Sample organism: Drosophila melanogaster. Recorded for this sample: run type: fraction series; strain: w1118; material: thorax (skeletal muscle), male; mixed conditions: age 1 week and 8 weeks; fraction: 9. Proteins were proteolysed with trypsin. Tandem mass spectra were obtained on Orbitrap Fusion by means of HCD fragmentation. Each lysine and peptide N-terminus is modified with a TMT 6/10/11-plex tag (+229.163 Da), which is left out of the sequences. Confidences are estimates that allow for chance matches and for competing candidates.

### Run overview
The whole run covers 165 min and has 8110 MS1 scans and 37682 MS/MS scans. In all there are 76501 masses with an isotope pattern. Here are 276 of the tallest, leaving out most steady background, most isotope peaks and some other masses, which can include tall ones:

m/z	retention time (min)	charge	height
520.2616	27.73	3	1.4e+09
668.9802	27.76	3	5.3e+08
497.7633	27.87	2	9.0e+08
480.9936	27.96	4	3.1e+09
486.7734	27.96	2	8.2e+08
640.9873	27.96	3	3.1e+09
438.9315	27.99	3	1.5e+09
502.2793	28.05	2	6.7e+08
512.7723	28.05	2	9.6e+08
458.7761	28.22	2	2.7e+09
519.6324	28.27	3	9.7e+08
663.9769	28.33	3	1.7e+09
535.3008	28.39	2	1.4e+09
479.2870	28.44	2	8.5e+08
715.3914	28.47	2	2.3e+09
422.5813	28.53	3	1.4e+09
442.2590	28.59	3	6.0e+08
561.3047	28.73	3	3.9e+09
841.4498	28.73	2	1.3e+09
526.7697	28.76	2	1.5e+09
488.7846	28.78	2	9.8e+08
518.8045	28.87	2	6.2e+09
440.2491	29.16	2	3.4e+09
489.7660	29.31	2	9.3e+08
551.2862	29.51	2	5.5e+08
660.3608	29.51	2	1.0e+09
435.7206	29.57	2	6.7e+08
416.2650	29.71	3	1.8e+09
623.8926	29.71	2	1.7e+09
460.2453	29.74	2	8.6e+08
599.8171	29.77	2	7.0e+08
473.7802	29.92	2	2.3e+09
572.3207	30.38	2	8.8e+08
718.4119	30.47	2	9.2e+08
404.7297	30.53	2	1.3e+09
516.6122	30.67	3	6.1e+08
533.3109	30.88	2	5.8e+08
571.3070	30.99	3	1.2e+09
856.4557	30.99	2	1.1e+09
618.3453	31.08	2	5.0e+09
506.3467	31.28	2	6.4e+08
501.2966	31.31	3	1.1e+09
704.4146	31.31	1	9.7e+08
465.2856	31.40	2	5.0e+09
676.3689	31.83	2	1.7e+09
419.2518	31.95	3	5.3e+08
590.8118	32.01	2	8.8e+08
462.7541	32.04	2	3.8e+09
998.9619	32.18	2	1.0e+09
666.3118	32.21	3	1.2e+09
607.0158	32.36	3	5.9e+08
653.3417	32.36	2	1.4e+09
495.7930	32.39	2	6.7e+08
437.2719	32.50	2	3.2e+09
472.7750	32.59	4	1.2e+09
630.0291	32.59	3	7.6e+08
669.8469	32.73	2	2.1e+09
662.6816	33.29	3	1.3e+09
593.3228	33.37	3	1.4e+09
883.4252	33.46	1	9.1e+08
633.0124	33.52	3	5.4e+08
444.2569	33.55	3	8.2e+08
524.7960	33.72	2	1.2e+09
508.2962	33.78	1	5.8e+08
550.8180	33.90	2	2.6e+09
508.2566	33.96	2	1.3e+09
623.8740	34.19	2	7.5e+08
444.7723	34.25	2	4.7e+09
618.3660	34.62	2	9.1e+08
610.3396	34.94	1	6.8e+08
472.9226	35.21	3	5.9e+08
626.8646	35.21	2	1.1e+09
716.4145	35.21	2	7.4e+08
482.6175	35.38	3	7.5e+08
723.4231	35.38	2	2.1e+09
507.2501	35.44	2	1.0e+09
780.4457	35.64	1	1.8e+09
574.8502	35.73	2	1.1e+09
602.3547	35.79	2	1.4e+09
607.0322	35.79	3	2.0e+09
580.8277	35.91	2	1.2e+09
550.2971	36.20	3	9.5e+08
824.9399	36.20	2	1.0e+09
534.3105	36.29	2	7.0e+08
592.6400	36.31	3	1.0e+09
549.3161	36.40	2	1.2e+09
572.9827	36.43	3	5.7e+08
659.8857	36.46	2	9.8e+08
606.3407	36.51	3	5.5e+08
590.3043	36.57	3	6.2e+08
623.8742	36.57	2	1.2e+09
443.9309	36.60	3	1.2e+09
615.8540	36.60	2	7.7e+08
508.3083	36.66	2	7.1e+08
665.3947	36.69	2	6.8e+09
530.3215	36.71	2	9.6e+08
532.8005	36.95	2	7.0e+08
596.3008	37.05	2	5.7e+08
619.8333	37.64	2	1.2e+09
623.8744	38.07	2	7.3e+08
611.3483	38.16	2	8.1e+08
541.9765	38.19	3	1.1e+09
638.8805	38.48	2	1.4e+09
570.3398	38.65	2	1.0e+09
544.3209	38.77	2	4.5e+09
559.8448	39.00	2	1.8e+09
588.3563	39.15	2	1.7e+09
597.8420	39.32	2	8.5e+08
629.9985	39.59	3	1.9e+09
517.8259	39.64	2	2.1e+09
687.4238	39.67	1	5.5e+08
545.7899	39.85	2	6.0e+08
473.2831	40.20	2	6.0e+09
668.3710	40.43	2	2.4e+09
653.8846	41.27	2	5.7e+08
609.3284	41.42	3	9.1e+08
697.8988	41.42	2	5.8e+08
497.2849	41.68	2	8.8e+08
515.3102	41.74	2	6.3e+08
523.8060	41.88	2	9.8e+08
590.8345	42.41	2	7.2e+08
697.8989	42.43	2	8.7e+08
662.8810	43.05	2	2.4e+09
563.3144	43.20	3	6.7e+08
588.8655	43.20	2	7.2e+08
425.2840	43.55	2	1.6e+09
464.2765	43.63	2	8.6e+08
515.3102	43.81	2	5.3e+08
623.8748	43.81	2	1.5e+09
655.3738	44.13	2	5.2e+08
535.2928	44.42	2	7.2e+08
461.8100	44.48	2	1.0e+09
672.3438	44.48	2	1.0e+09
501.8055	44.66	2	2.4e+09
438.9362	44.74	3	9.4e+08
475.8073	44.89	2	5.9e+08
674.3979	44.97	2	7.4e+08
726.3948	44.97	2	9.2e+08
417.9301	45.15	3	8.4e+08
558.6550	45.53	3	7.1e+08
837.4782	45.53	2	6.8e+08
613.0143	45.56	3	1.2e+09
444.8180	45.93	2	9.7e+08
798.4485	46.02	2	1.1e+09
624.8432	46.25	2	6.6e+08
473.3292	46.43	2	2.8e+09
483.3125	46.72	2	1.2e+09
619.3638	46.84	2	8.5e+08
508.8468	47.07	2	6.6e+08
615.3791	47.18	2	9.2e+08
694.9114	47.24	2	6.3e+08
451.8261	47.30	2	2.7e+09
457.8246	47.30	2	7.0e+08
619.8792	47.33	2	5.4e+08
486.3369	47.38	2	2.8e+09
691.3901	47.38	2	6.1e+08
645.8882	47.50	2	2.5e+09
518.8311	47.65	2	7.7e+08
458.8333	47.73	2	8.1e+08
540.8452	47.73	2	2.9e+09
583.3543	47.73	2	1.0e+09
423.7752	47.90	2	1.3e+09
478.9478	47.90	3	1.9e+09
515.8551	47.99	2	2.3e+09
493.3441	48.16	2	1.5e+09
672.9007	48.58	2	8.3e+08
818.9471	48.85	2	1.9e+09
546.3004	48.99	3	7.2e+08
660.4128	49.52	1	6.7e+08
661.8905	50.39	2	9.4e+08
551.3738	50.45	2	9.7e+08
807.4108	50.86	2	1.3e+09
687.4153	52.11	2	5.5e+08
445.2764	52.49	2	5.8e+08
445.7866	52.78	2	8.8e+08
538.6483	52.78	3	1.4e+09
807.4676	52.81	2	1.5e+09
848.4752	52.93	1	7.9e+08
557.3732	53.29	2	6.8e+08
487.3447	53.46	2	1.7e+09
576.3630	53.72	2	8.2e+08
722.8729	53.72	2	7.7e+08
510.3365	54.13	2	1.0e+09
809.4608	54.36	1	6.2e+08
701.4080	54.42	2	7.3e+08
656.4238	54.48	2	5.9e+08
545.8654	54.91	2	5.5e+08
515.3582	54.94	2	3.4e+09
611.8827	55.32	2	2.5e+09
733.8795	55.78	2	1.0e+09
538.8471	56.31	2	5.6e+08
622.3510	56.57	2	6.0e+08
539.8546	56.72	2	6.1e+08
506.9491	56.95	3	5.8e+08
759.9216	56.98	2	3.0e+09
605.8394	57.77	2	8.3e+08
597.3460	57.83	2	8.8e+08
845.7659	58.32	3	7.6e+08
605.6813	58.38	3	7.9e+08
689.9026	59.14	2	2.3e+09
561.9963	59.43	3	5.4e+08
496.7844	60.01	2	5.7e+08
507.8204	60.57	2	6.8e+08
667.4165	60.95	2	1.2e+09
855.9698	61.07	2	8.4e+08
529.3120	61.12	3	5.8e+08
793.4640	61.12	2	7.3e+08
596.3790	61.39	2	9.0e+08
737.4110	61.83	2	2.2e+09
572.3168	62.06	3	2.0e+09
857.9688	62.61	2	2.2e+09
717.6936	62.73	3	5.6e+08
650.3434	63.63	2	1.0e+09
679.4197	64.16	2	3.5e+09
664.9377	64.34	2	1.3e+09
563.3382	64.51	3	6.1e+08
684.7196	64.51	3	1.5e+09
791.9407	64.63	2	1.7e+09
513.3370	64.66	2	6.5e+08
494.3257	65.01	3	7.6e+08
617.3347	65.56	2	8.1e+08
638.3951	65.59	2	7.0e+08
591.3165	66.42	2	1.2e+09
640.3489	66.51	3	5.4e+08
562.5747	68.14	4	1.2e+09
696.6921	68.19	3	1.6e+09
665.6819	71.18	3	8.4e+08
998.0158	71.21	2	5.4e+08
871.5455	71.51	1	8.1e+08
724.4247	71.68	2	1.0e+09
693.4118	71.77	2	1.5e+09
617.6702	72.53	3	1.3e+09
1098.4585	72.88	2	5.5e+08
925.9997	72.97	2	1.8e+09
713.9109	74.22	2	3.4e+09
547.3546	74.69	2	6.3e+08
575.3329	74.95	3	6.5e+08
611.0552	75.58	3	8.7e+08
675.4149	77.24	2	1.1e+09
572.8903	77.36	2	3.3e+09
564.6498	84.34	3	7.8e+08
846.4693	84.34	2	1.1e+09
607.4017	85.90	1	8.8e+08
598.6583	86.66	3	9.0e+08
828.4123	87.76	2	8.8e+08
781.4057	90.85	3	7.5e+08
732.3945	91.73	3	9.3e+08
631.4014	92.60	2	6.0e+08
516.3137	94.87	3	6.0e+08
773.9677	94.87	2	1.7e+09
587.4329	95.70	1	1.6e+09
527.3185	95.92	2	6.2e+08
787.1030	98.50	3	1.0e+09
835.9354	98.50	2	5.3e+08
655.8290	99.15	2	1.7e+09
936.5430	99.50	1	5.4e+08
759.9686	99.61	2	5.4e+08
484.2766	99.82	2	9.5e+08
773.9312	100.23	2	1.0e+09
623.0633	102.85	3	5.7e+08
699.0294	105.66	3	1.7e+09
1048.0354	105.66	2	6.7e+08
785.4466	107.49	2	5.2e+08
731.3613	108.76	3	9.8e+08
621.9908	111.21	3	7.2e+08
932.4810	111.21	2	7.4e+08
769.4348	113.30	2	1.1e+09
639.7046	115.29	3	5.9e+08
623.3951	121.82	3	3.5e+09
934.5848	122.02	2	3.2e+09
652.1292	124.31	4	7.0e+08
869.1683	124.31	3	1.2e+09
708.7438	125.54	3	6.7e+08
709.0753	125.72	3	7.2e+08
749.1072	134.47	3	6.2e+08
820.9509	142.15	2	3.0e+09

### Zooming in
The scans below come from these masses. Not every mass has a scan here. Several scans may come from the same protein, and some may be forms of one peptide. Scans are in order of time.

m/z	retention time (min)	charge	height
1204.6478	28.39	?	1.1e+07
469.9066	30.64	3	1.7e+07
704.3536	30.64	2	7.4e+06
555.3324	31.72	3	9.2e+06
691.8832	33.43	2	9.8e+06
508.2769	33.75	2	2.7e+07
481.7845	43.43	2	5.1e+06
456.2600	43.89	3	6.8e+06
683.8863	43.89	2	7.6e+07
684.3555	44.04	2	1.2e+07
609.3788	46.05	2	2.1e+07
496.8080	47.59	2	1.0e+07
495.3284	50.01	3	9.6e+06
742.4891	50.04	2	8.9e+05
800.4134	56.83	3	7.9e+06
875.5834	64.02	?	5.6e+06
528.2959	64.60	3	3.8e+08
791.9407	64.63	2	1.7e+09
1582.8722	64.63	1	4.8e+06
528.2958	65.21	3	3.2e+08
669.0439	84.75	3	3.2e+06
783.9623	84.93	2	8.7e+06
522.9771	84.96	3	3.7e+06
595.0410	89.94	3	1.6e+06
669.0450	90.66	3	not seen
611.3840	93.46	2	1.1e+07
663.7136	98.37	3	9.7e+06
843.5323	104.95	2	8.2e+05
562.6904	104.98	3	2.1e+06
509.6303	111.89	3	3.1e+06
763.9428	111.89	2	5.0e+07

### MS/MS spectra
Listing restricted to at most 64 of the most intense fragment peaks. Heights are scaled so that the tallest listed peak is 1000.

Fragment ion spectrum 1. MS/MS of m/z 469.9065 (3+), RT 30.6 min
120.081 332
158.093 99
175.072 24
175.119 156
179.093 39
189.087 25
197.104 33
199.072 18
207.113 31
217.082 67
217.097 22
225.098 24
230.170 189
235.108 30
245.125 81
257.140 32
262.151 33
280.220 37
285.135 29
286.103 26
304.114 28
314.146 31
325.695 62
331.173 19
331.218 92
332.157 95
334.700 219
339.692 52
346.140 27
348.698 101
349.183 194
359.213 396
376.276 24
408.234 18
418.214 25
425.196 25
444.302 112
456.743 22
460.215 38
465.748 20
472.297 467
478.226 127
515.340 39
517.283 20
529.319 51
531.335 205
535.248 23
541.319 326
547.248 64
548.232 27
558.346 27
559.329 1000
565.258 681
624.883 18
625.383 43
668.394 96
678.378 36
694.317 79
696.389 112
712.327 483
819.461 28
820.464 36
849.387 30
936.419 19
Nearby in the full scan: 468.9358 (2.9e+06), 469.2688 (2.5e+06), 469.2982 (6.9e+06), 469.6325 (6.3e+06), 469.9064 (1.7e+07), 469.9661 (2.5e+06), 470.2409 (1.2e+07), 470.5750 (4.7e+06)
Peak labels:
175.119 y1
262.151 y2
349.183 y3
478.226 y4
565.258 y5
712.327 y6
849.387 y7
425.196 y7^2
936.419 y8
359.213 b1
472.297 b2
559.329 b3
696.389 b4
348.698 b4^2
465.748 b6^2
158.093 y1-NH3
245.125 y2-NH3
331.173 y3-H2O
332.157 y3-NH3
460.215 y4-H2O
547.248 y5-H2O
548.232 y5-NH3
694.317 y6-H2O
541.319 b3-H2O
678.378 b4-H2O
339.692 b4-H2O^2
456.743 b6-H2O^2
331.218 a1
444.302 a2
531.335 a3
668.394 a4
175.072 SS internal
189.087 SE-CO internal
197.104 SH-CO internal
199.072 SE-H2O internal
207.113 FS-CO internal
217.082 SE internal
217.097 FS-H2O internal
225.098 SH internal
235.108 FS internal
257.140 HF-CO internal
285.135 HF internal
286.103 SES-H2O internal
304.114 SES internal
120.081 F immonium
230.170 intact tag
Peptide matches:
1. ELSHFSESSR (prob. 0.99)
Protein: 3',5'-cyclic-AMP phosphodiesterase (dnc, P12252)

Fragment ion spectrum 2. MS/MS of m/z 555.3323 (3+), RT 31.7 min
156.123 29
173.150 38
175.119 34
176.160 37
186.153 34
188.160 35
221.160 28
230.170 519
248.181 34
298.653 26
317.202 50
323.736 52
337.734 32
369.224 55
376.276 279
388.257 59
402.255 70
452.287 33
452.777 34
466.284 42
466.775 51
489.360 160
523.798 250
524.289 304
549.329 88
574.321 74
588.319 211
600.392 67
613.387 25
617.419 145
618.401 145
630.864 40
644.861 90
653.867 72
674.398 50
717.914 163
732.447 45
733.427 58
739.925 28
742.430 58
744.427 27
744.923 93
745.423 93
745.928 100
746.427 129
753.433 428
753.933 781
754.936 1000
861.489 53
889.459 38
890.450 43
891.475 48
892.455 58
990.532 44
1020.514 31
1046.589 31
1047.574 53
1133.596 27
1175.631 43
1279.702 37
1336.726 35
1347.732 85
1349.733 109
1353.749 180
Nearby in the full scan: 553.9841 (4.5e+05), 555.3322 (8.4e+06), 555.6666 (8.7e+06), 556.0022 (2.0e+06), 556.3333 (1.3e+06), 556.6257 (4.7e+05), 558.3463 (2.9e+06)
Peak labels:
376.276 y1
489.360 y2
617.419 y3
732.447 y4
861.489 y5
402.255 b3^2
466.775 b4^2
1047.574 b5
524.289 b5^2
1175.631 b6
588.319 b6^2
644.861 b7^2
600.392 y3-NH3
549.329 prec-H2O^3
230.170 intact tag
Peptide matches:
1. KTDEDQLK (prob. 0.85)
Protein: Uncharacterized protein (Dmel\CG43638, M9PFD1)

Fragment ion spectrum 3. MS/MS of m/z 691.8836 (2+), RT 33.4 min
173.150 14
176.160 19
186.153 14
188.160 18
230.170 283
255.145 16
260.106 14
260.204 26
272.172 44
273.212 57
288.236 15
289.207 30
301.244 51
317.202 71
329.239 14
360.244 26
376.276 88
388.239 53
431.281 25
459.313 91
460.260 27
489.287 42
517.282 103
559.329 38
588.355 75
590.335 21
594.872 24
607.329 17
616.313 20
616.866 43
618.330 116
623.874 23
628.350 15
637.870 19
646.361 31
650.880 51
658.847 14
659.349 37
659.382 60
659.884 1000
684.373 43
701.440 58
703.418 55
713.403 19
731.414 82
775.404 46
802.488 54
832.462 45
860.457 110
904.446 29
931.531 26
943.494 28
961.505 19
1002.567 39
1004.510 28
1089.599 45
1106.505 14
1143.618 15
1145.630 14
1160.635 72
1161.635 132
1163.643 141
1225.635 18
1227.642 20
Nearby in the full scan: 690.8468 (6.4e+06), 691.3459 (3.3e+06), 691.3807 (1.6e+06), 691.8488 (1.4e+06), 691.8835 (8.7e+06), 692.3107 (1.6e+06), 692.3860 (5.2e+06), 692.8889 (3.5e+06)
Peak labels:
376.276 y1
317.202 b1
388.239 b2
517.282 b3
618.330 b4
731.414 b5
860.457 b6
459.313 y2-CH4SO
588.355 y3-CH4SO
701.440 y4-CH4SO
802.488 y5-CH4SO
931.531 y6-CH4SO
1002.567 y7-CH4SO
713.403 b5-H2O
943.494 b7-CH4SO
289.207 a1
360.244 a2
489.287 a3
590.335 a4
703.418 a5
832.462 a6
659.884 prec-CH4SO^2
230.170 intact tag
Peptide matches:
1. SAETIEM[+15.9949]K (prob. 0.99)
Protein: 3',5'-cyclic-AMP phosphodiesterase (dnc, P12252)

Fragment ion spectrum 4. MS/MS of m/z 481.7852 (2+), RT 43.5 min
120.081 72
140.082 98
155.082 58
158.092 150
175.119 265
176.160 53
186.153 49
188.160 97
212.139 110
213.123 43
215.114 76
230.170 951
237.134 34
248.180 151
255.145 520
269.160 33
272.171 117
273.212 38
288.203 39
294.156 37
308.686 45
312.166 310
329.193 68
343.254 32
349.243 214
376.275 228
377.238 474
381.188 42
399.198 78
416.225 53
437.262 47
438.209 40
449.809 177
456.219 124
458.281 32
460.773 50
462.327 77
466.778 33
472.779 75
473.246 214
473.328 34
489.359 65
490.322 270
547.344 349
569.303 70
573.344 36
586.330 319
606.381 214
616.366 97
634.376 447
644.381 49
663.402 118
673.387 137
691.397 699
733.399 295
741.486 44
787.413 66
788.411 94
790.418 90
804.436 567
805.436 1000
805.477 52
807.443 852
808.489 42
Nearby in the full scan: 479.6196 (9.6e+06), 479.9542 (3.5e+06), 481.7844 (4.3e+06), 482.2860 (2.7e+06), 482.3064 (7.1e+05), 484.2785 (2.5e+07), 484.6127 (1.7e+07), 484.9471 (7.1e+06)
Peak labels:
175.119 y1
272.171 y2
329.193 y3
416.225 y4
473.246 y5
586.330 y6
377.238 b1
490.322 b2
547.344 b3
634.376 b4
691.397 b5
158.092 y1-NH3
255.145 y2-NH3
312.166 y3-NH3
399.198 y4-NH3
456.219 y5-NH3
569.303 y6-NH3
616.366 b4-H2O
673.387 b5-H2O
349.243 a1
462.327 a2
606.381 a4
663.402 a5
472.779 prec-H2O^2
155.082 GP internal
120.081 F immonium
230.170 intact tag
Peptide matches:
1. FLGSGPR (prob. 0.99)
Protein: fumarate hydratase (Fum1, Q8SXM1)

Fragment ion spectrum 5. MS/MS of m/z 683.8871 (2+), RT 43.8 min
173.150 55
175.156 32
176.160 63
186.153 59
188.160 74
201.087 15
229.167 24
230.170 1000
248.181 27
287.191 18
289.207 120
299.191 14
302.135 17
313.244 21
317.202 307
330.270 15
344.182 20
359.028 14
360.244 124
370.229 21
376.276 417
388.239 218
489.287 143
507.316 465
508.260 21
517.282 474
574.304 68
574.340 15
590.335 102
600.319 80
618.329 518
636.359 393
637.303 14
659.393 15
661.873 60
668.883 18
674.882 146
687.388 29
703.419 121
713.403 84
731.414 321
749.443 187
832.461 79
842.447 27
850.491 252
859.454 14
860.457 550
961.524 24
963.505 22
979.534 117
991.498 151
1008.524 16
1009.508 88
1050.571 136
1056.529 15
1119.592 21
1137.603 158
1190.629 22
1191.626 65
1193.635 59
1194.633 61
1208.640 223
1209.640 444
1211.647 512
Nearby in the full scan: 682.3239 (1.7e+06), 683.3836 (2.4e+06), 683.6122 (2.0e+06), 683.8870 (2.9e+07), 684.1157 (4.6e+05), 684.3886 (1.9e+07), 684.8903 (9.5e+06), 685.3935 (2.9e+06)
Against scan 3, this peptide measures about 15.99 Da lighter. Shared peaks include that scan's b1, b2, b3, b4, b5, b6 and y1.
Peak labels:
376.276 y1
507.316 y2
636.359 y3
749.443 y4
850.491 y5
979.534 y6
1050.571 y7
317.202 b1
388.239 b2
517.282 b3
618.329 b4
731.414 b5
860.457 b6
991.498 b7
961.524 y6-H2O
370.229 b2-H2O
600.319 b4-H2O
713.403 b5-H2O
842.447 b6-H2O
289.207 a1
360.244 a2
489.287 a3
590.335 a4
703.419 a5
832.461 a6
963.505 a7
674.882 prec-H2O^2
201.087 AE internal
302.135 AET internal
344.182 ETI internal
230.170 intact tag
Peptide matches:
1. SAETIEMK (prob. 0.99)
Protein: 3',5'-cyclic-AMP phosphodiesterase (dnc, P12252)

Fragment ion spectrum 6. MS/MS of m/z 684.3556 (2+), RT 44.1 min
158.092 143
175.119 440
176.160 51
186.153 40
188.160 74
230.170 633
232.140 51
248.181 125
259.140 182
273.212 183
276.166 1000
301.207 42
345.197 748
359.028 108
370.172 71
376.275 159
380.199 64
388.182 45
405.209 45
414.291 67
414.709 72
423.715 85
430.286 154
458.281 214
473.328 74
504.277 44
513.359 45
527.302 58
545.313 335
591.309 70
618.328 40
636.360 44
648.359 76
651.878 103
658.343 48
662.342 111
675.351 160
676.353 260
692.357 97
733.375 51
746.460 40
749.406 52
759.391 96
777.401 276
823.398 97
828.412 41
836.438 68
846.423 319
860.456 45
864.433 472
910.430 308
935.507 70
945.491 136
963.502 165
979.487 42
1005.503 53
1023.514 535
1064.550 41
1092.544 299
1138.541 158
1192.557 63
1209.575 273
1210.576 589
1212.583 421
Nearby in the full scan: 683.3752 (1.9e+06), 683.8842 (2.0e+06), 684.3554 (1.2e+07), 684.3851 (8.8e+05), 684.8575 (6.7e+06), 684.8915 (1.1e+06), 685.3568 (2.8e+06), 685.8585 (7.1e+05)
Peak labels:
175.119 y1
276.166 y2
405.209 y3
504.277 y4
591.309 y5
692.357 y6
823.398 y7
910.430 y8
1023.514 y9
345.197 b1
458.281 b2
545.313 b3
676.353 b4
777.401 b5
864.433 b6
963.502 b7
1092.544 b8
158.092 y1-NH3
259.140 y2-NH3
388.182 y3-NH3
1005.503 y9-H2O
527.302 b3-H2O
658.343 b4-H2O
759.391 b5-H2O
846.423 b6-H2O
945.491 b7-H2O
430.286 a2
648.359 a4
749.406 a5
836.438 a6
935.507 a7
1064.550 a8
675.351 prec-H2O^2
230.170 intact tag
Peptide matches:
1. DISMTSVETR (prob. 0.99)
Protein: Regulatory protein zeste (prod, Q7JNE1)

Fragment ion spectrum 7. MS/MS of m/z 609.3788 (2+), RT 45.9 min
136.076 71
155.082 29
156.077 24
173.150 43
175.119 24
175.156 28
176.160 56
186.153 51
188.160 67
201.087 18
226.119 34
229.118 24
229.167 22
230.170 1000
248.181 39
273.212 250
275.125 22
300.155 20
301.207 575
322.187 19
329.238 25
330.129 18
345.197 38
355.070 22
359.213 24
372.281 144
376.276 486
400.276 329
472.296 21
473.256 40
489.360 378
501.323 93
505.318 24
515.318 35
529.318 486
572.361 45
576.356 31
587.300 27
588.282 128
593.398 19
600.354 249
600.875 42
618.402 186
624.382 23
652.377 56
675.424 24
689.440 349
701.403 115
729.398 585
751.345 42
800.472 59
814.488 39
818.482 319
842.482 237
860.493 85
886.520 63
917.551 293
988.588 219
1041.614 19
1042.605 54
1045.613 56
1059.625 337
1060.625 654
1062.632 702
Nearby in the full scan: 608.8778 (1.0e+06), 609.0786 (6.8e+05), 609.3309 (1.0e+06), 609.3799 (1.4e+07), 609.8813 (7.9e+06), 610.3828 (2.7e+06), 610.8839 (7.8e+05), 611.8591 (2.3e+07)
Peak labels:
376.276 y1
489.360 y2
618.402 y3
689.440 y4
818.482 y5
917.551 y6
301.207 b1
400.276 b2
529.318 b3
600.354 b4
729.398 b5
842.482 b6
800.472 y5-H2O
273.212 a1
372.281 a2
501.323 a3
572.361 a4
701.403 a5
814.488 a6
201.087 EA internal
229.118 VE internal
300.155 VEA internal
330.129 EAE internal
230.170 intact tag
Peptide matches:
1. AVEAELK (prob. 0.50)
2. AVEAEIK (prob. 0.50)
Protein: Helicase domino (dom, Q9NDJ2)

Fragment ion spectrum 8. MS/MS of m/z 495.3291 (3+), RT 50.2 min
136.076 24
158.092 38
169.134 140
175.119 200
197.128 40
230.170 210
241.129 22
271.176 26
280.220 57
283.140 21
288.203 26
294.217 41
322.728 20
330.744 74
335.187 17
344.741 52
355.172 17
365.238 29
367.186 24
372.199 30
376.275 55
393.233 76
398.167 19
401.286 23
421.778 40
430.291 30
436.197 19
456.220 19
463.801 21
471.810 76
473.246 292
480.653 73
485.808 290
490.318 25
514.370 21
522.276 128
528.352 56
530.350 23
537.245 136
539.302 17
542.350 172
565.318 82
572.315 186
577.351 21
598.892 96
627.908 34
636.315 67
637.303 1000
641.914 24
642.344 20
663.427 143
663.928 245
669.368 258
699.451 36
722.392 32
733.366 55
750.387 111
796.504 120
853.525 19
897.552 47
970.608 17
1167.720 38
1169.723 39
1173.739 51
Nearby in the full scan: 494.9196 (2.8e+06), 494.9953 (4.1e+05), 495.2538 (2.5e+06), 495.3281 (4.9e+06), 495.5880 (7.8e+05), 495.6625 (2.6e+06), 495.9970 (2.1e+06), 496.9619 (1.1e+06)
Peak labels:
175.119 y1
288.203 y2
401.286 y3
514.370 y4
699.451 y6
796.504 y7
897.552 y8
294.217 b1^2
344.741 b2^2
421.778 b4^2
970.608 b5
485.808 b5^2
542.350 b6^2
598.892 b7^2
158.092 y1-NH3
271.176 y2-NH3
283.140 PGQ internal
230.170 intact tag
Peptide matches:
1. KTPGQILIR (prob. 0.99)
Protein: Aldo-keto reductase 1B (Ar1, M9PF61)

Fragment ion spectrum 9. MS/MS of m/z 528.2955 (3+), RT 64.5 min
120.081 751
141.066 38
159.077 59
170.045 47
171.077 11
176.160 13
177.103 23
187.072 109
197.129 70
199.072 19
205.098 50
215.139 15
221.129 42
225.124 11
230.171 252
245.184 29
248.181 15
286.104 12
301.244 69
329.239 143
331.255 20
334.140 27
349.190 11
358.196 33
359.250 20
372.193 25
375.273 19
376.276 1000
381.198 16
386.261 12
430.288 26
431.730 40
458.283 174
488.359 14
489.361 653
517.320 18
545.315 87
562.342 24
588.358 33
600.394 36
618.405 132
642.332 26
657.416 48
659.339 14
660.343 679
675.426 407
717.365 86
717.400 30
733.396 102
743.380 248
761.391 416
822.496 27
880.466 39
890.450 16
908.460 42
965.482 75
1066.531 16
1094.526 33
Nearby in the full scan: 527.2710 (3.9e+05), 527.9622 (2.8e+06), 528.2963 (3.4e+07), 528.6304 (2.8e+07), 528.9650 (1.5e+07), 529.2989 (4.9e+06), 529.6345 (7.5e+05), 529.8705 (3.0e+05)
Peak labels:
376.276 y1
489.361 y2
245.184 y2^2
618.405 y3
675.426 y4
822.496 y5
329.239 b1
458.283 b2
545.315 b3
660.343 b4
761.391 b5
908.460 b6
965.482 b7
1094.526 b8
359.250 y1-NH3
600.394 y3-H2O
657.416 y4-H2O
642.332 b4-H2O
743.380 b5-H2O
890.450 b6-H2O
301.244 a1
430.288 a2
517.320 a3
733.396 a5
880.466 a6
1066.531 a8
159.077 GE-CO internal
177.103 FG-CO internal
187.072 GE internal
205.098 FG internal
334.140 FGE internal
120.081 F immonium
230.171 intact tag
Peptide matches:
1. VESDTFGELK (prob. 0.99)
Protein: fumarate hydratase (Fum1, Q8SXM1)

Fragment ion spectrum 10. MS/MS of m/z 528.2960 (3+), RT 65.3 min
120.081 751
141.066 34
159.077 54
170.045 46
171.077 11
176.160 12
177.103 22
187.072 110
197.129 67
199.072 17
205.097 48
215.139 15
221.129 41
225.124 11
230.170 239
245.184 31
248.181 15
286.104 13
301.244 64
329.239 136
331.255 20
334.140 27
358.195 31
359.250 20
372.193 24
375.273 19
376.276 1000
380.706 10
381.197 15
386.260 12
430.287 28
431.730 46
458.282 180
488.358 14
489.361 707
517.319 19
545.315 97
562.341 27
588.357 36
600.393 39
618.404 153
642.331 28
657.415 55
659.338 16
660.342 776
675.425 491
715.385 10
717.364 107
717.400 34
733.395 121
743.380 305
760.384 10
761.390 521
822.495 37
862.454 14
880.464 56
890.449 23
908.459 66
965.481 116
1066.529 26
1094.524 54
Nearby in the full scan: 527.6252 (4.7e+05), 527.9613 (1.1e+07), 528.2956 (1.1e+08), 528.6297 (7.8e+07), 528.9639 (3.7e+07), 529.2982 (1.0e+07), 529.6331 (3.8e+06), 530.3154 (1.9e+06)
Same precursor as scan 9. Recurring here: that scan's b7, b8, y1, y2, y2^2, y3, y4 and y5.
Peak labels:
376.276 y1
489.361 y2
245.184 y2^2
618.404 y3
675.425 y4
822.495 y5
329.239 b1
458.282 b2
545.315 b3
660.342 b4
761.390 b5
908.459 b6
965.481 b7
1094.524 b8
359.250 y1-NH3
600.393 y3-H2O
657.415 y4-H2O
642.331 b4-H2O
743.380 b5-H2O
890.449 b6-H2O
301.244 a1
430.287 a2
517.319 a3
733.395 a5
880.464 a6
1066.529 a8
159.077 GE-CO internal
177.103 FG-CO internal
187.072 GE internal
205.097 FG internal
334.140 FGE internal
120.081 F immonium
230.170 intact tag
Peptide matches:
1. VESDTFGELK (prob. 0.99)
Protein: fumarate hydratase (Fum1, Q8SXM1)

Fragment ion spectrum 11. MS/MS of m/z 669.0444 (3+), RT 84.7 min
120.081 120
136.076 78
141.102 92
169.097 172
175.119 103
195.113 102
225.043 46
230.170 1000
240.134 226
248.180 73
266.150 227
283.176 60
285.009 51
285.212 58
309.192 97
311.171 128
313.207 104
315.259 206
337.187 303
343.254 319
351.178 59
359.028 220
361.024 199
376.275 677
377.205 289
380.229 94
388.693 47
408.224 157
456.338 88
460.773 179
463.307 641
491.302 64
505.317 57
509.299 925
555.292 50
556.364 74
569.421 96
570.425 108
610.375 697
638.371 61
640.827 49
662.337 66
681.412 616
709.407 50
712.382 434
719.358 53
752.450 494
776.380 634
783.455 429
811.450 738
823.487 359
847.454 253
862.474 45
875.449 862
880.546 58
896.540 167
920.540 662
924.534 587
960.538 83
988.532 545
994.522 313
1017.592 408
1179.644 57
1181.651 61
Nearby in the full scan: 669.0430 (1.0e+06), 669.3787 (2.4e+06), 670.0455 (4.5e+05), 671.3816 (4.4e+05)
Peak labels:
376.275 y1
463.307 y2
610.375 y3
681.412 y4
752.450 y5
823.487 y6
920.540 y7
460.773 y7^2
1017.592 y8
509.299 y8^2
377.205 b1
662.337 b4
719.358 b5
776.380 b6
875.449 b7
988.532 b8
712.382 b6-CH4SO
811.450 b7-CH4SO
924.534 b8-CH4SO
847.454 a7
960.538 a8
141.102 PA-CO internal
169.097 PA internal
195.113 PP internal
240.134 PAA internal
266.150 PPA internal
311.171 PAAA internal
337.187 PPAA internal
408.224 PPAAA internal
555.292 PPAAAF internal
120.081 F immonium
230.170 intact tag
Peptide matches:
1. M[+15.9949]PSTGGVLPPAAAFSK (prob. 0.99)
Protein: AT14148p (Sccpdh1, Q9VN86)

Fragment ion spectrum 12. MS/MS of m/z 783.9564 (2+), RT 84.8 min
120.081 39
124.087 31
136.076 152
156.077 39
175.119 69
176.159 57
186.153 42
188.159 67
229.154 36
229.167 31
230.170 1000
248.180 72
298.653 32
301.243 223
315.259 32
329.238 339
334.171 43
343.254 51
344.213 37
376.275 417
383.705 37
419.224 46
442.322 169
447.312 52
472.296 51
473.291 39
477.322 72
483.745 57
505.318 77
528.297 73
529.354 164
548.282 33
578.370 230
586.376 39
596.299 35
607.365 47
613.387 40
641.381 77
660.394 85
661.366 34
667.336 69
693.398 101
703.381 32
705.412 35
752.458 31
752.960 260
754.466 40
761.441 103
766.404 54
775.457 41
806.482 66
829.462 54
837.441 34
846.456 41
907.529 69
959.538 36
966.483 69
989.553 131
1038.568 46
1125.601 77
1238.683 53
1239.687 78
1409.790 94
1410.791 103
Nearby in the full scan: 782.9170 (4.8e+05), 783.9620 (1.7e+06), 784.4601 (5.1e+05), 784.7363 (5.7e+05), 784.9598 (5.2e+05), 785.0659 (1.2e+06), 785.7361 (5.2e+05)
Peak labels:
376.275 y1
477.322 y2
578.370 y3
693.398 y4
806.482 y5
907.529 y6
1038.568 y7
1125.601 y8
1238.683 y9
329.238 b1
442.322 b2
529.354 b3
660.394 b4
761.441 b5
989.553 b7
301.243 a1
230.170 intact tag
1239.687 y9 13C
Peptide matches:
1. VLSMTLDTTK (prob. 0.90)
Protein: Proteasome subunit alpha type-4 (Prosalpha3, P18053)

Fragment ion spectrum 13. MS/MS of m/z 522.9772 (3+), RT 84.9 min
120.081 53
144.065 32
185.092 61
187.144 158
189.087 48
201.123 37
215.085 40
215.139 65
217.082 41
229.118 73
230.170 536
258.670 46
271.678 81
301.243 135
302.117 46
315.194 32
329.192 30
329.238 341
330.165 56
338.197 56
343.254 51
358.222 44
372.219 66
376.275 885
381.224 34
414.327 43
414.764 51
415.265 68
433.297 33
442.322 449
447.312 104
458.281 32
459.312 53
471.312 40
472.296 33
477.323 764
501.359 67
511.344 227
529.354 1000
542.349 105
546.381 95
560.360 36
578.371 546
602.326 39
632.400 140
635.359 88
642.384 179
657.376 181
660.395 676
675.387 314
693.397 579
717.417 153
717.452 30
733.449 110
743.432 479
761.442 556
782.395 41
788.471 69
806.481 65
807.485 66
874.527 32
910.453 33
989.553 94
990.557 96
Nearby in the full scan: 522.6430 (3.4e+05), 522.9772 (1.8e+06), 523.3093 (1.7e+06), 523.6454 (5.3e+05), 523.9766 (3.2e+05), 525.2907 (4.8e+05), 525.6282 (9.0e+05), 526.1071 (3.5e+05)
Same neutral mass as scan 12, in a different charge state and at about the same time. Shared peaks include scan 12's b4, b5, b7, y1, y2, y3, y4 and y5.
Peak labels:
376.275 y1
477.323 y2
578.371 y3
693.397 y4
806.481 y5
329.238 b1
442.322 b2
529.354 b3
660.395 b4
761.442 b5
874.527 b6
989.553 b7
459.312 y2-H2O
560.360 y3-H2O
675.387 y4-H2O
338.197 y4-H2O^2
788.471 y5-H2O
511.344 b3-H2O
642.384 b4-H2O
743.432 b5-H2O
301.243 a1
414.327 a2
501.359 a3
632.400 a4
733.449 a5
187.144 TL-CO internal
189.087 DT-CO internal
201.123 LS internal
215.139 TL internal
217.082 DT internal
229.118 LD internal
330.165 TLD internal
230.170 intact tag
807.485 y5 13C
990.557 b7 13C
Peptide matches:
1. VLSMTLDTTK (prob. 0.99)
Protein: Proteasome subunit alpha type-4 (Prosalpha3, P18053)

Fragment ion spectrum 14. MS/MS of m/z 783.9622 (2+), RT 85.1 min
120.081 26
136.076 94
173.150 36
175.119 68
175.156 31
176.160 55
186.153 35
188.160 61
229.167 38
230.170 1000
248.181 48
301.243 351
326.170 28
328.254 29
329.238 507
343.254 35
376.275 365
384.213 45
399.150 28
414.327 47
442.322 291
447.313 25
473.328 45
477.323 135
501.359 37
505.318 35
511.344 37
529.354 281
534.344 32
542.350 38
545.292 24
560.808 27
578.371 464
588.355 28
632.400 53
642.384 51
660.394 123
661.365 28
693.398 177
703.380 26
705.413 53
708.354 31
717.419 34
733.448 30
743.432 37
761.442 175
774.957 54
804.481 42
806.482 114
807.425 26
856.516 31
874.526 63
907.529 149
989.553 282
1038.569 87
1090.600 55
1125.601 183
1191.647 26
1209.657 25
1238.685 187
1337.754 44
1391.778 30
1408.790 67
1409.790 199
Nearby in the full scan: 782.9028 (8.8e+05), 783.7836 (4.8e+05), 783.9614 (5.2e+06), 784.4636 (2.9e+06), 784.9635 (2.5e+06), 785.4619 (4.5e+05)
Same neutral mass as scan 13, at another charge and at about the same time. The peaks in common include scan 13's b5, b6, b7, y1, y2, y3, y4 and y5.
Peak labels:
376.275 y1
477.323 y2
578.371 y3
693.398 y4
806.482 y5
907.529 y6
1038.569 y7
1125.601 y8
1238.685 y9
329.238 b1
442.322 b2
529.354 b3
660.394 b4
761.442 b5
874.526 b6
989.553 b7
1090.600 b8
1191.647 b9
511.344 b3-H2O
642.384 b4-H2O
743.432 b5-H2O
856.516 b6-H2O
301.243 a1
414.327 a2
501.359 a3
632.400 a4
733.448 a5
774.957 prec-H2O^2
230.170 intact tag
Peptide matches:
1. VLSMTLDTTK (prob. 0.99)
Protein: Proteasome subunit alpha type-4 (Prosalpha3, P18053)

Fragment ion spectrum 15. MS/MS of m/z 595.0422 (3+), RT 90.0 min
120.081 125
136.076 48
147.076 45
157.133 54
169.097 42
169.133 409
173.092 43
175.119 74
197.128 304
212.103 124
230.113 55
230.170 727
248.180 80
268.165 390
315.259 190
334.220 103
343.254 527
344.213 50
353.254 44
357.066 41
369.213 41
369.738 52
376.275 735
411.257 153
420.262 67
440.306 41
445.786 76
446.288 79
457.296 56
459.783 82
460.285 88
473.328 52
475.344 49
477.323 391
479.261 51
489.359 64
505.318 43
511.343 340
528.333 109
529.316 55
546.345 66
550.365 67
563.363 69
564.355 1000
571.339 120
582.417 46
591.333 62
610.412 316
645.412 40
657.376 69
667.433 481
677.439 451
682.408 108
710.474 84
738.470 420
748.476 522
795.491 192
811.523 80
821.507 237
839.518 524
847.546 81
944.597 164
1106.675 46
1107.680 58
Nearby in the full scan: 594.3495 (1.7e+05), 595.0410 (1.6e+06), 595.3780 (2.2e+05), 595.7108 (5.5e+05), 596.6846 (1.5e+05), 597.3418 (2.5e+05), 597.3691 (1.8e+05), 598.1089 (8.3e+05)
Peak labels:
376.275 y1
477.323 y2
564.355 y3
677.439 y4
748.476 y5
847.546 y6
944.597 y7
343.254 b1
440.306 b2
511.343 b3
610.412 b4
667.433 b5
738.470 b6
839.518 b7
1106.675 b10
546.345 y3-H2O
821.507 b7-H2O
315.259 a1
582.417 a4
710.474 a6
811.523 a7
169.097 PA internal
169.133 PV-CO internal
173.092 AT internal
197.128 PV internal
212.103 GAT-H2O internal
230.113 GAT internal
268.165 PAV internal
369.213 ATPV internal
230.170 intact tag
1107.680 b10 13C
Peptide matches:
1. IPAVGATPVAISTK (prob. 0.99)
Protein: Helicase domino (dom, Q9NDJ2)

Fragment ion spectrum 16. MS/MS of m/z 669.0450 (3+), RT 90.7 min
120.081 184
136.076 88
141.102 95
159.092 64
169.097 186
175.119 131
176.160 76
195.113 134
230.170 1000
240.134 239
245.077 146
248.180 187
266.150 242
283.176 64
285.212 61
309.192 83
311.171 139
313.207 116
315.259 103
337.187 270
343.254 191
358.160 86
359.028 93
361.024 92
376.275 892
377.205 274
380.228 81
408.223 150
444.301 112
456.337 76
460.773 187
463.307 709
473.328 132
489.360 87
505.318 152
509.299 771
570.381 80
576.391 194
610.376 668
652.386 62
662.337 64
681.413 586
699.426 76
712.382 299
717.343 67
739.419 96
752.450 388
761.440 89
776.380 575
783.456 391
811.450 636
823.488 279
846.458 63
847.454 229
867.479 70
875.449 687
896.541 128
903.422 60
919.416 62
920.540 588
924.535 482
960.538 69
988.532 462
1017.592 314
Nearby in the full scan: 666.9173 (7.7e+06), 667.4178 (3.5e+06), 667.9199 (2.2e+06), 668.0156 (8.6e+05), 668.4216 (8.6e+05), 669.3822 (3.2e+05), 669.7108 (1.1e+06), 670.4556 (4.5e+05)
Same precursor as scan 11, but 6 min later. The peaks in common include scan 11's y3, y4, y5, y6, y7, y7^2, y8 and y8^2.
Peak labels:
376.275 y1
463.307 y2
610.376 y3
681.413 y4
752.450 y5
823.488 y6
920.540 y7
460.773 y7^2
1017.592 y8
509.299 y8^2
377.205 b1
662.337 b4
776.380 b6
875.449 b7
988.532 b8
712.382 b6-CH4SO
811.450 b7-CH4SO
924.535 b8-CH4SO
847.454 a7
960.538 a8
141.102 PA-CO internal
169.097 PA internal
195.113 PP internal
240.134 PAA internal
266.150 PPA internal
311.171 PAAA internal
337.187 PPAA internal
408.223 PPAAA internal
120.081 F immonium
230.170 intact tag
Peptide matches:
1. M[+15.9949]PSTGGVLPPAAAFSK (prob. 0.99)
Protein: AT14148p (Sccpdh1, Q9VN86)

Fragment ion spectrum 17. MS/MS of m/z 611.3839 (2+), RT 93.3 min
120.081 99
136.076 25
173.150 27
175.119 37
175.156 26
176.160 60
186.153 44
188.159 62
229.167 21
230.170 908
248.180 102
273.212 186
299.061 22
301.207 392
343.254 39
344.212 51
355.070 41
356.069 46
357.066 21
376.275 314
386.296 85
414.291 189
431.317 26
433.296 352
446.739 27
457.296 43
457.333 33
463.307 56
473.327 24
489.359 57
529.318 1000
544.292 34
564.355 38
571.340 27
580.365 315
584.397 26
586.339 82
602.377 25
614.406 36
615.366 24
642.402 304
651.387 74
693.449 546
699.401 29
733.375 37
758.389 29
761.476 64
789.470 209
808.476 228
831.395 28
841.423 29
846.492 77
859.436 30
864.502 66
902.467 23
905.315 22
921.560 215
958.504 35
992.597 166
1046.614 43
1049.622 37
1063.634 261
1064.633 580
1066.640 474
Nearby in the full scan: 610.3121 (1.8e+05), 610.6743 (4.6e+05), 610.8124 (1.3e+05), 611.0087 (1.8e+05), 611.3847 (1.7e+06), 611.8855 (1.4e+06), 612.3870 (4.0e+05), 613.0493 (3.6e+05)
Peak labels:
376.275 y1
433.296 y2
580.365 y3
693.449 y4
808.476 y5
921.560 y6
301.207 b1
414.291 b2
529.318 b3
642.402 b4
789.470 b5
846.492 b6
273.212 a1
386.296 a2
614.406 a4
761.476 a5
602.377 prec-H2O^2
120.081 F immonium
230.170 intact tag
Peptide matches:
1. ALDLFGK (prob. 0.99)
Protein: Regulatory protein zeste (prod, Q7JNE1)
Further peaks fit a co-eluting peptide: NLEM[+15.9949]VSFLSTSK (3+, m/z 610.67): b2 457.296, y2 463.307, y3 564.355, b3 586.339, y4 651.387, b4 733.375

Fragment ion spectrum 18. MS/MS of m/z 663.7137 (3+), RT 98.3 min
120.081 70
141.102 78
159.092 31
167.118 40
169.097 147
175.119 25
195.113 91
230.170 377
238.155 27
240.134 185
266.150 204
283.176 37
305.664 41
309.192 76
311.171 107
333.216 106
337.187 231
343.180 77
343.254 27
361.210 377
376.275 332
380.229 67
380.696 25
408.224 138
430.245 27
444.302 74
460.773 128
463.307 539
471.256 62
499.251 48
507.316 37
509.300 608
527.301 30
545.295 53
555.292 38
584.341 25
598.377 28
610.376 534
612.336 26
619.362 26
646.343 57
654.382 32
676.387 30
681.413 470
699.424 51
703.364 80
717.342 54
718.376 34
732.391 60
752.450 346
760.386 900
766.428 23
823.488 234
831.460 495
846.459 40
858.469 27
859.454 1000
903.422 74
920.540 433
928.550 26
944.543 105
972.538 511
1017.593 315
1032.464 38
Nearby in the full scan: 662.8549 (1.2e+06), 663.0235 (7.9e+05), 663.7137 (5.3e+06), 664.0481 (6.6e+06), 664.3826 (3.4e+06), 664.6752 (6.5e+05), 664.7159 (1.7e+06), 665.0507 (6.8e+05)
Relative to scan 11, this peptide measures about 15.99 Da lighter. Shared peaks include that scan's y3, y4, y5, y6, y7, y7^2, y8 and y8^2. Moved by the same mass: that scan's b1 to 361.210, b4 to 646.343, b5 to 703.364, b6 to 760.386, b7 to 859.454.
Peak labels:
376.275 y1
463.307 y2
610.376 y3
681.413 y4
752.450 y5
823.488 y6
920.540 y7
460.773 y7^2
1017.593 y8
509.300 y8^2
361.210 b1
545.295 b3
646.343 b4
703.364 b5
760.386 b6
859.454 b7
972.538 b8
333.216 a1
732.391 a6
831.460 a7
944.543 a8
141.102 PA-CO internal
167.118 PP-CO internal
169.097 PA internal
195.113 PP internal
240.134 PAA internal
266.150 PPA internal
311.171 PAAA internal
337.187 PPAA internal
408.224 PPAAA internal
499.251 PSTGGV internal
555.292 PPAAAF internal
120.081 F immonium
230.170 intact tag
Peptide matches:
1. MPSTGGVLPPAAAFSK (prob. 0.99)
Protein: AT14148p (Sccpdh1, Q9VN86)

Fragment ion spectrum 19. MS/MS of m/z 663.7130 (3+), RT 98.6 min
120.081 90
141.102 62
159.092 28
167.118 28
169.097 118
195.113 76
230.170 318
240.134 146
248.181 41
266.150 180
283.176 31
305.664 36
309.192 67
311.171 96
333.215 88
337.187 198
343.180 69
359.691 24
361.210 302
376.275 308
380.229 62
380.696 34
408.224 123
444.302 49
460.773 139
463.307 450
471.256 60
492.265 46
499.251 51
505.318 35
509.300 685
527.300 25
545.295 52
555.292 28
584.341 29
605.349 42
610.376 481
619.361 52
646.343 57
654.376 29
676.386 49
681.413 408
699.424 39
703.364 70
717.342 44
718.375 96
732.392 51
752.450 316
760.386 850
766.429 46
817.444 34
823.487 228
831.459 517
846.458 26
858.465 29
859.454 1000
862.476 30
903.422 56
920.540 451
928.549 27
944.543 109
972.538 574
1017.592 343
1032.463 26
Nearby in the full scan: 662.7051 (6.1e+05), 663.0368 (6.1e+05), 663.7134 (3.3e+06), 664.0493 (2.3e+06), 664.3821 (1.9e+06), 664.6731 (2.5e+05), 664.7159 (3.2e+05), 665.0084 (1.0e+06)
The same precursor as scan 18 and at about the same time. The peaks in common include scan 18's y3, y4, y5, y6, y7, y7^2, y8 and y8^2.
Peak labels:
376.275 y1
463.307 y2
610.376 y3
681.413 y4
752.450 y5
823.487 y6
920.540 y7
460.773 y7^2
1017.592 y8
509.300 y8^2
361.210 b1
545.295 b3
646.343 b4
703.364 b5
760.386 b6
859.454 b7
972.538 b8
333.215 a1
732.392 a6
831.459 a7
944.543 a8
141.102 PA-CO internal
167.118 PP-CO internal
169.097 PA internal
195.113 PP internal
240.134 PAA internal
266.150 PPA internal
311.171 PAAA internal
337.187 PPAA internal
408.224 PPAAA internal
499.251 PSTGGV internal
555.292 PPAAAF internal
120.081 F immonium
230.170 intact tag
Peptide matches:
1. MPSTGGVLPPAAAFSK (prob. 0.99)
Protein: AT14148p (Sccpdh1, Q9VN86)

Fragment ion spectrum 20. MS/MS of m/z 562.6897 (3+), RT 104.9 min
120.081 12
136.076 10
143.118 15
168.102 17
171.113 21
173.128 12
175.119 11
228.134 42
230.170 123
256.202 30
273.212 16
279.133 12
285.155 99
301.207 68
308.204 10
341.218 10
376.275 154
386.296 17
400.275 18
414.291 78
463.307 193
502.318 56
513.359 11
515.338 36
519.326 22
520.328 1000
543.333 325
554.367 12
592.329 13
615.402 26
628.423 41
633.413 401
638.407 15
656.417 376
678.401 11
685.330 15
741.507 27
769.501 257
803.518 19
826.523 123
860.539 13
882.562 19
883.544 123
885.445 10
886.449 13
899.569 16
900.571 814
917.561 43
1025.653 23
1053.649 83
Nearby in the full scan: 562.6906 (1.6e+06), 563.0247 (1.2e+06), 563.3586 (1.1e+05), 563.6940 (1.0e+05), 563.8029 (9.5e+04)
Peak labels:
376.275 y1
301.207 b1
414.291 b2
543.333 b3
656.417 b4
769.501 b5
826.523 b6
883.544 b7
520.328 b8^2
899.569 y7-H2O
638.407 b4-H2O
273.212 a1
386.296 a2
515.338 a3
628.423 a4
741.507 a5
143.118 LG-CO internal
171.113 LG internal
228.134 LGG internal
341.218 LLGG internal
230.170 intact tag
Peptide matches:
1. AIELLGGRIGTK (prob. 0.90)
Protein: a variant or close relative of fumarate hydratase (Fum1, Q8SXM1)

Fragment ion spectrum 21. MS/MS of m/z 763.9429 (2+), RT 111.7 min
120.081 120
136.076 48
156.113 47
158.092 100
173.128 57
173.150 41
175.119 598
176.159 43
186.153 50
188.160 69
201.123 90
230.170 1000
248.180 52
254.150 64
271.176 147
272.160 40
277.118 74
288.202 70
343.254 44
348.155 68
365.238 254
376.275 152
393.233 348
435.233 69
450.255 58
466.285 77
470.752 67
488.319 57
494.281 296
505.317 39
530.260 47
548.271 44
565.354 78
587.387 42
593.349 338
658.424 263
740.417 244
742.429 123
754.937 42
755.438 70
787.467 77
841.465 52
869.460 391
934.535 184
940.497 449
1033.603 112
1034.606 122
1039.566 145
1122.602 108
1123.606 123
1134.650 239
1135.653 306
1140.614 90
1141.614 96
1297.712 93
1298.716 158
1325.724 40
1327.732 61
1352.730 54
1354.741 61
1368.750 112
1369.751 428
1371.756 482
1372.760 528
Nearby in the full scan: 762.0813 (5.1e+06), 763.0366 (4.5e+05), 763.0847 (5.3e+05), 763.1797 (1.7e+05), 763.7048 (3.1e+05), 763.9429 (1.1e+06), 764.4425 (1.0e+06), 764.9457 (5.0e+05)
Peak labels:
175.119 y1
288.202 y2
488.319 y4
587.387 y5
658.424 y6
787.467 y7
934.535 y8
1033.603 y9
1134.650 y10
393.233 b1
494.281 b2
593.349 b3
740.417 b4
869.460 b5
940.497 b6
1039.566 b7
1140.614 b8
158.092 y1-NH3
271.176 y2-NH3
1122.602 b8-H2O
365.238 a1
466.285 a2
565.354 a3
841.465 a5
754.937 prec-H2O^2
173.128 TV-CO internal
201.123 TV internal
254.150 AVT-H2O internal
272.160 AVT internal
277.118 FE internal
348.155 FEA internal
120.081 F immonium
136.076 Y immonium
230.170 intact tag
755.438 prec-H2O^2 13C
1034.606 y9 13C
1123.606 b8-H2O 13C
1135.653 y10 13C
1141.614 b8 13C
Peptide matches:
1. YTVFEAVTVLR (prob. 0.99)
Protein: AT14148p (Sccpdh1, Q9VN86)

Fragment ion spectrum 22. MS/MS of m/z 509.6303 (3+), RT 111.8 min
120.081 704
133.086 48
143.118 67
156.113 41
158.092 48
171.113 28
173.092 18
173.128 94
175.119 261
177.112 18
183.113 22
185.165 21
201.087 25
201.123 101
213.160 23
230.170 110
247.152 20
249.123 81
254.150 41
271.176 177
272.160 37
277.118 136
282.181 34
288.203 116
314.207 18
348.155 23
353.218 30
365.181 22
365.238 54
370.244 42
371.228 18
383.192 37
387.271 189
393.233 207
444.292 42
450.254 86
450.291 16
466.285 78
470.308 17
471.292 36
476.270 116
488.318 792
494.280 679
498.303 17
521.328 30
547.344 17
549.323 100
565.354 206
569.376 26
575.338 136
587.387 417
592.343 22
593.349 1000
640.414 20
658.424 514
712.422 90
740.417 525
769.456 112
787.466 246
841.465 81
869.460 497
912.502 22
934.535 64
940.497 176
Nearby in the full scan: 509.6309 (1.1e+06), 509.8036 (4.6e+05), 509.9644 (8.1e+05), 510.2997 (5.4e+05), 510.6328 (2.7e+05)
The same neutral mass as scan 21, at another charge and at about the same time. Recurring here: scan 21's b6, y1, y2, y4, y5, y6, y7 and y8.
Peak labels:
175.119 y1
288.203 y2
387.271 y3
488.318 y4
587.387 y5
658.424 y6
787.466 y7
934.535 y8
393.233 b1
494.280 b2
593.349 b3
740.417 b4
869.460 b5
940.497 b6
158.092 y1-NH3
271.176 y2-NH3
370.244 y3-NH3
470.308 y4-H2O
471.292 y4-NH3
569.376 y5-H2O
640.414 y6-H2O
769.456 y7-H2O
476.270 b2-H2O
575.338 b3-H2O
365.238 a1
466.285 a2
565.354 a3
712.422 a4
841.465 a5
912.502 a6
143.118 AV-CO internal
171.113 AV internal
173.092 EA-CO internal
173.128 TV-CO internal
183.113 TV-H2O internal
185.165 VL-CO internal
201.087 EA internal
201.123 TV internal
213.160 VL internal
249.123 FE-CO internal
254.150 AVT-H2O internal
272.160 AVT internal
277.118 FE internal
314.207 TVL internal
348.155 FEA internal
371.228 AVTV internal
120.081 F immonium
230.170 intact tag
Peptide matches:
1. YTVFEAVTVLR (prob. 0.99)
Protein: AT14148p (Sccpdh1, Q9VN86)

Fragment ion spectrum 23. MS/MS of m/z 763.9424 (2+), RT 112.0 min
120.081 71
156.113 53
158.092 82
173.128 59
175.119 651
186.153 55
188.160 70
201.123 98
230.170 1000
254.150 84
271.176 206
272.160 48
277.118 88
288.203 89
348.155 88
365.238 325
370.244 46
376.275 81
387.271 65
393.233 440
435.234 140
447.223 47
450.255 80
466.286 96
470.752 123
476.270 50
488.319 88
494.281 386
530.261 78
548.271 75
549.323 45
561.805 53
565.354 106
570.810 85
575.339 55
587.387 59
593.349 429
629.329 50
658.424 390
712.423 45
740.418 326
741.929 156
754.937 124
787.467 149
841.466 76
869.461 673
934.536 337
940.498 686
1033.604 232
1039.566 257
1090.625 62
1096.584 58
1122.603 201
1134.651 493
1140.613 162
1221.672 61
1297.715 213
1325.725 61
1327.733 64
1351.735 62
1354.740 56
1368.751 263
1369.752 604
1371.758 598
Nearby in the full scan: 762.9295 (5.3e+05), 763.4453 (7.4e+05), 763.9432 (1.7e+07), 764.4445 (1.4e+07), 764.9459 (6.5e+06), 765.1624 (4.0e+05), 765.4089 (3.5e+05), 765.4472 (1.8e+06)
Same precursor as scan 21 and at about the same time. Recurring here: that scan's y2, y4, y5, y6, y7, y8, y9 and y10.
Peak labels:
175.119 y1
288.203 y2
387.271 y3
488.319 y4
587.387 y5
658.424 y6
787.467 y7
934.536 y8
1033.604 y9
1134.651 y10
393.233 b1
494.281 b2
593.349 b3
740.418 b4
869.461 b5
940.498 b6
1039.566 b7
1140.613 b8
158.092 y1-NH3
271.176 y2-NH3
370.244 y3-NH3
476.270 b2-H2O
575.339 b3-H2O
1122.603 b8-H2O
1221.672 b9-H2O
365.238 a1
466.286 a2
565.354 a3
712.423 a4
841.466 a5
754.937 prec-H2O^2
173.128 TV-CO internal
201.123 TV internal
254.150 AVT-H2O internal
272.160 AVT internal
277.118 FE internal
348.155 FEA internal
447.223 VFEA internal
120.081 F immonium
230.170 intact tag
Peptide matches:
1. YTVFEAVTVLR (prob. 0.99)
Protein: AT14148p (Sccpdh1, Q9VN86)

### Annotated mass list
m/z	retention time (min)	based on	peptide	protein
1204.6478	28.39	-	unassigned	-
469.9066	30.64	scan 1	ELSHFSESSR	dnc
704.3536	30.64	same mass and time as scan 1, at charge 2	ELSHFSESSR	dnc
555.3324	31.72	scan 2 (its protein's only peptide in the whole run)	KTDEDQLK	Uncharacterized protein (M9PFD1) (rests on one peptide)
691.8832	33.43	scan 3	SAETIEM[+15.9949]K	dnc
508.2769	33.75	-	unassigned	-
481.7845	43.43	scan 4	FLGSGPR	Fum1
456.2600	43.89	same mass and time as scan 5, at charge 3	SAETIEMK	dnc
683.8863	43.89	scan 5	SAETIEMK	dnc
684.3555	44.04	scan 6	DISMTSVETR	prod
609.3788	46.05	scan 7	AVEAELK (I or L uncertain)	dom
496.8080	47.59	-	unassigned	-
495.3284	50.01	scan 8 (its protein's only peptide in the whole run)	KTPGQILIR	Ar1 (rests on one peptide)
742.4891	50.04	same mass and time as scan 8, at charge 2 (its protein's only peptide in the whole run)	KTPGQILIR	Ar1 (rests on one peptide)
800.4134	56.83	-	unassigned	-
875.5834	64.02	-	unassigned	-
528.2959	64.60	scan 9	VESDTFGELK	Fum1
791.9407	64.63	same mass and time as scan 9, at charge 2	VESDTFGELK	Fum1
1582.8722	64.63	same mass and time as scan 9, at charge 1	VESDTFGELK	Fum1
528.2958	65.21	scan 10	VESDTFGELK	Fum1
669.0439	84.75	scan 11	M[+15.9949]PSTGGVLPPAAAFSK	Sccpdh1
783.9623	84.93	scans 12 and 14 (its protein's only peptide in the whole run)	VLSMTLDTTK	Prosalpha3 (rests on one peptide)
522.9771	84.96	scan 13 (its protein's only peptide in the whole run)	VLSMTLDTTK	Prosalpha3 (rests on one peptide)
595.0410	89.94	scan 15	IPAVGATPVAISTK	dom
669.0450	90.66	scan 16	M[+15.9949]PSTGGVLPPAAAFSK	Sccpdh1
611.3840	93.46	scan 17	ALDLFGK	prod
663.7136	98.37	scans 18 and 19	MPSTGGVLPPAAAFSK	Sccpdh1
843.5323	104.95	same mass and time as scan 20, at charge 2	AIELLGGRIGTK	a variant or close relative of Fum1
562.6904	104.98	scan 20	AIELLGGRIGTK	a variant or close relative of Fum1
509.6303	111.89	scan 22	YTVFEAVTVLR	Sccpdh1
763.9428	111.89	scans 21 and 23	YTVFEAVTVLR	Sccpdh1

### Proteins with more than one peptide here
- Scans 1, 3 and 5: 2 peptides of 3',5'-cyclic-AMP phosphodiesterase (dnc, P12252). These scans cover residues 313-320 and 562-571 of its 1070 residues.
- Scans 4, 9, 10 and 20: 3 peptides of fumarate hydratase (Fum1, Q8SXM1) or of its close relatives.
- Scans 6 and 17: 2 peptides of Regulatory protein zeste (prod, Q7JNE1). These scans cover residues 94-110 of its 346 residues.
- Scans 7 and 15: 2 peptides of Helicase domino (dom, Q9NDJ2). These scans cover residues 359-379 of its 3198 residues.
- Scans 11, 16, 18, 19, 21, 22 and 23: 2 peptides of AT14148p (Sccpdh1, Q9VN86). These scans cover residues 20-30 and 393-408 of its 430 residues.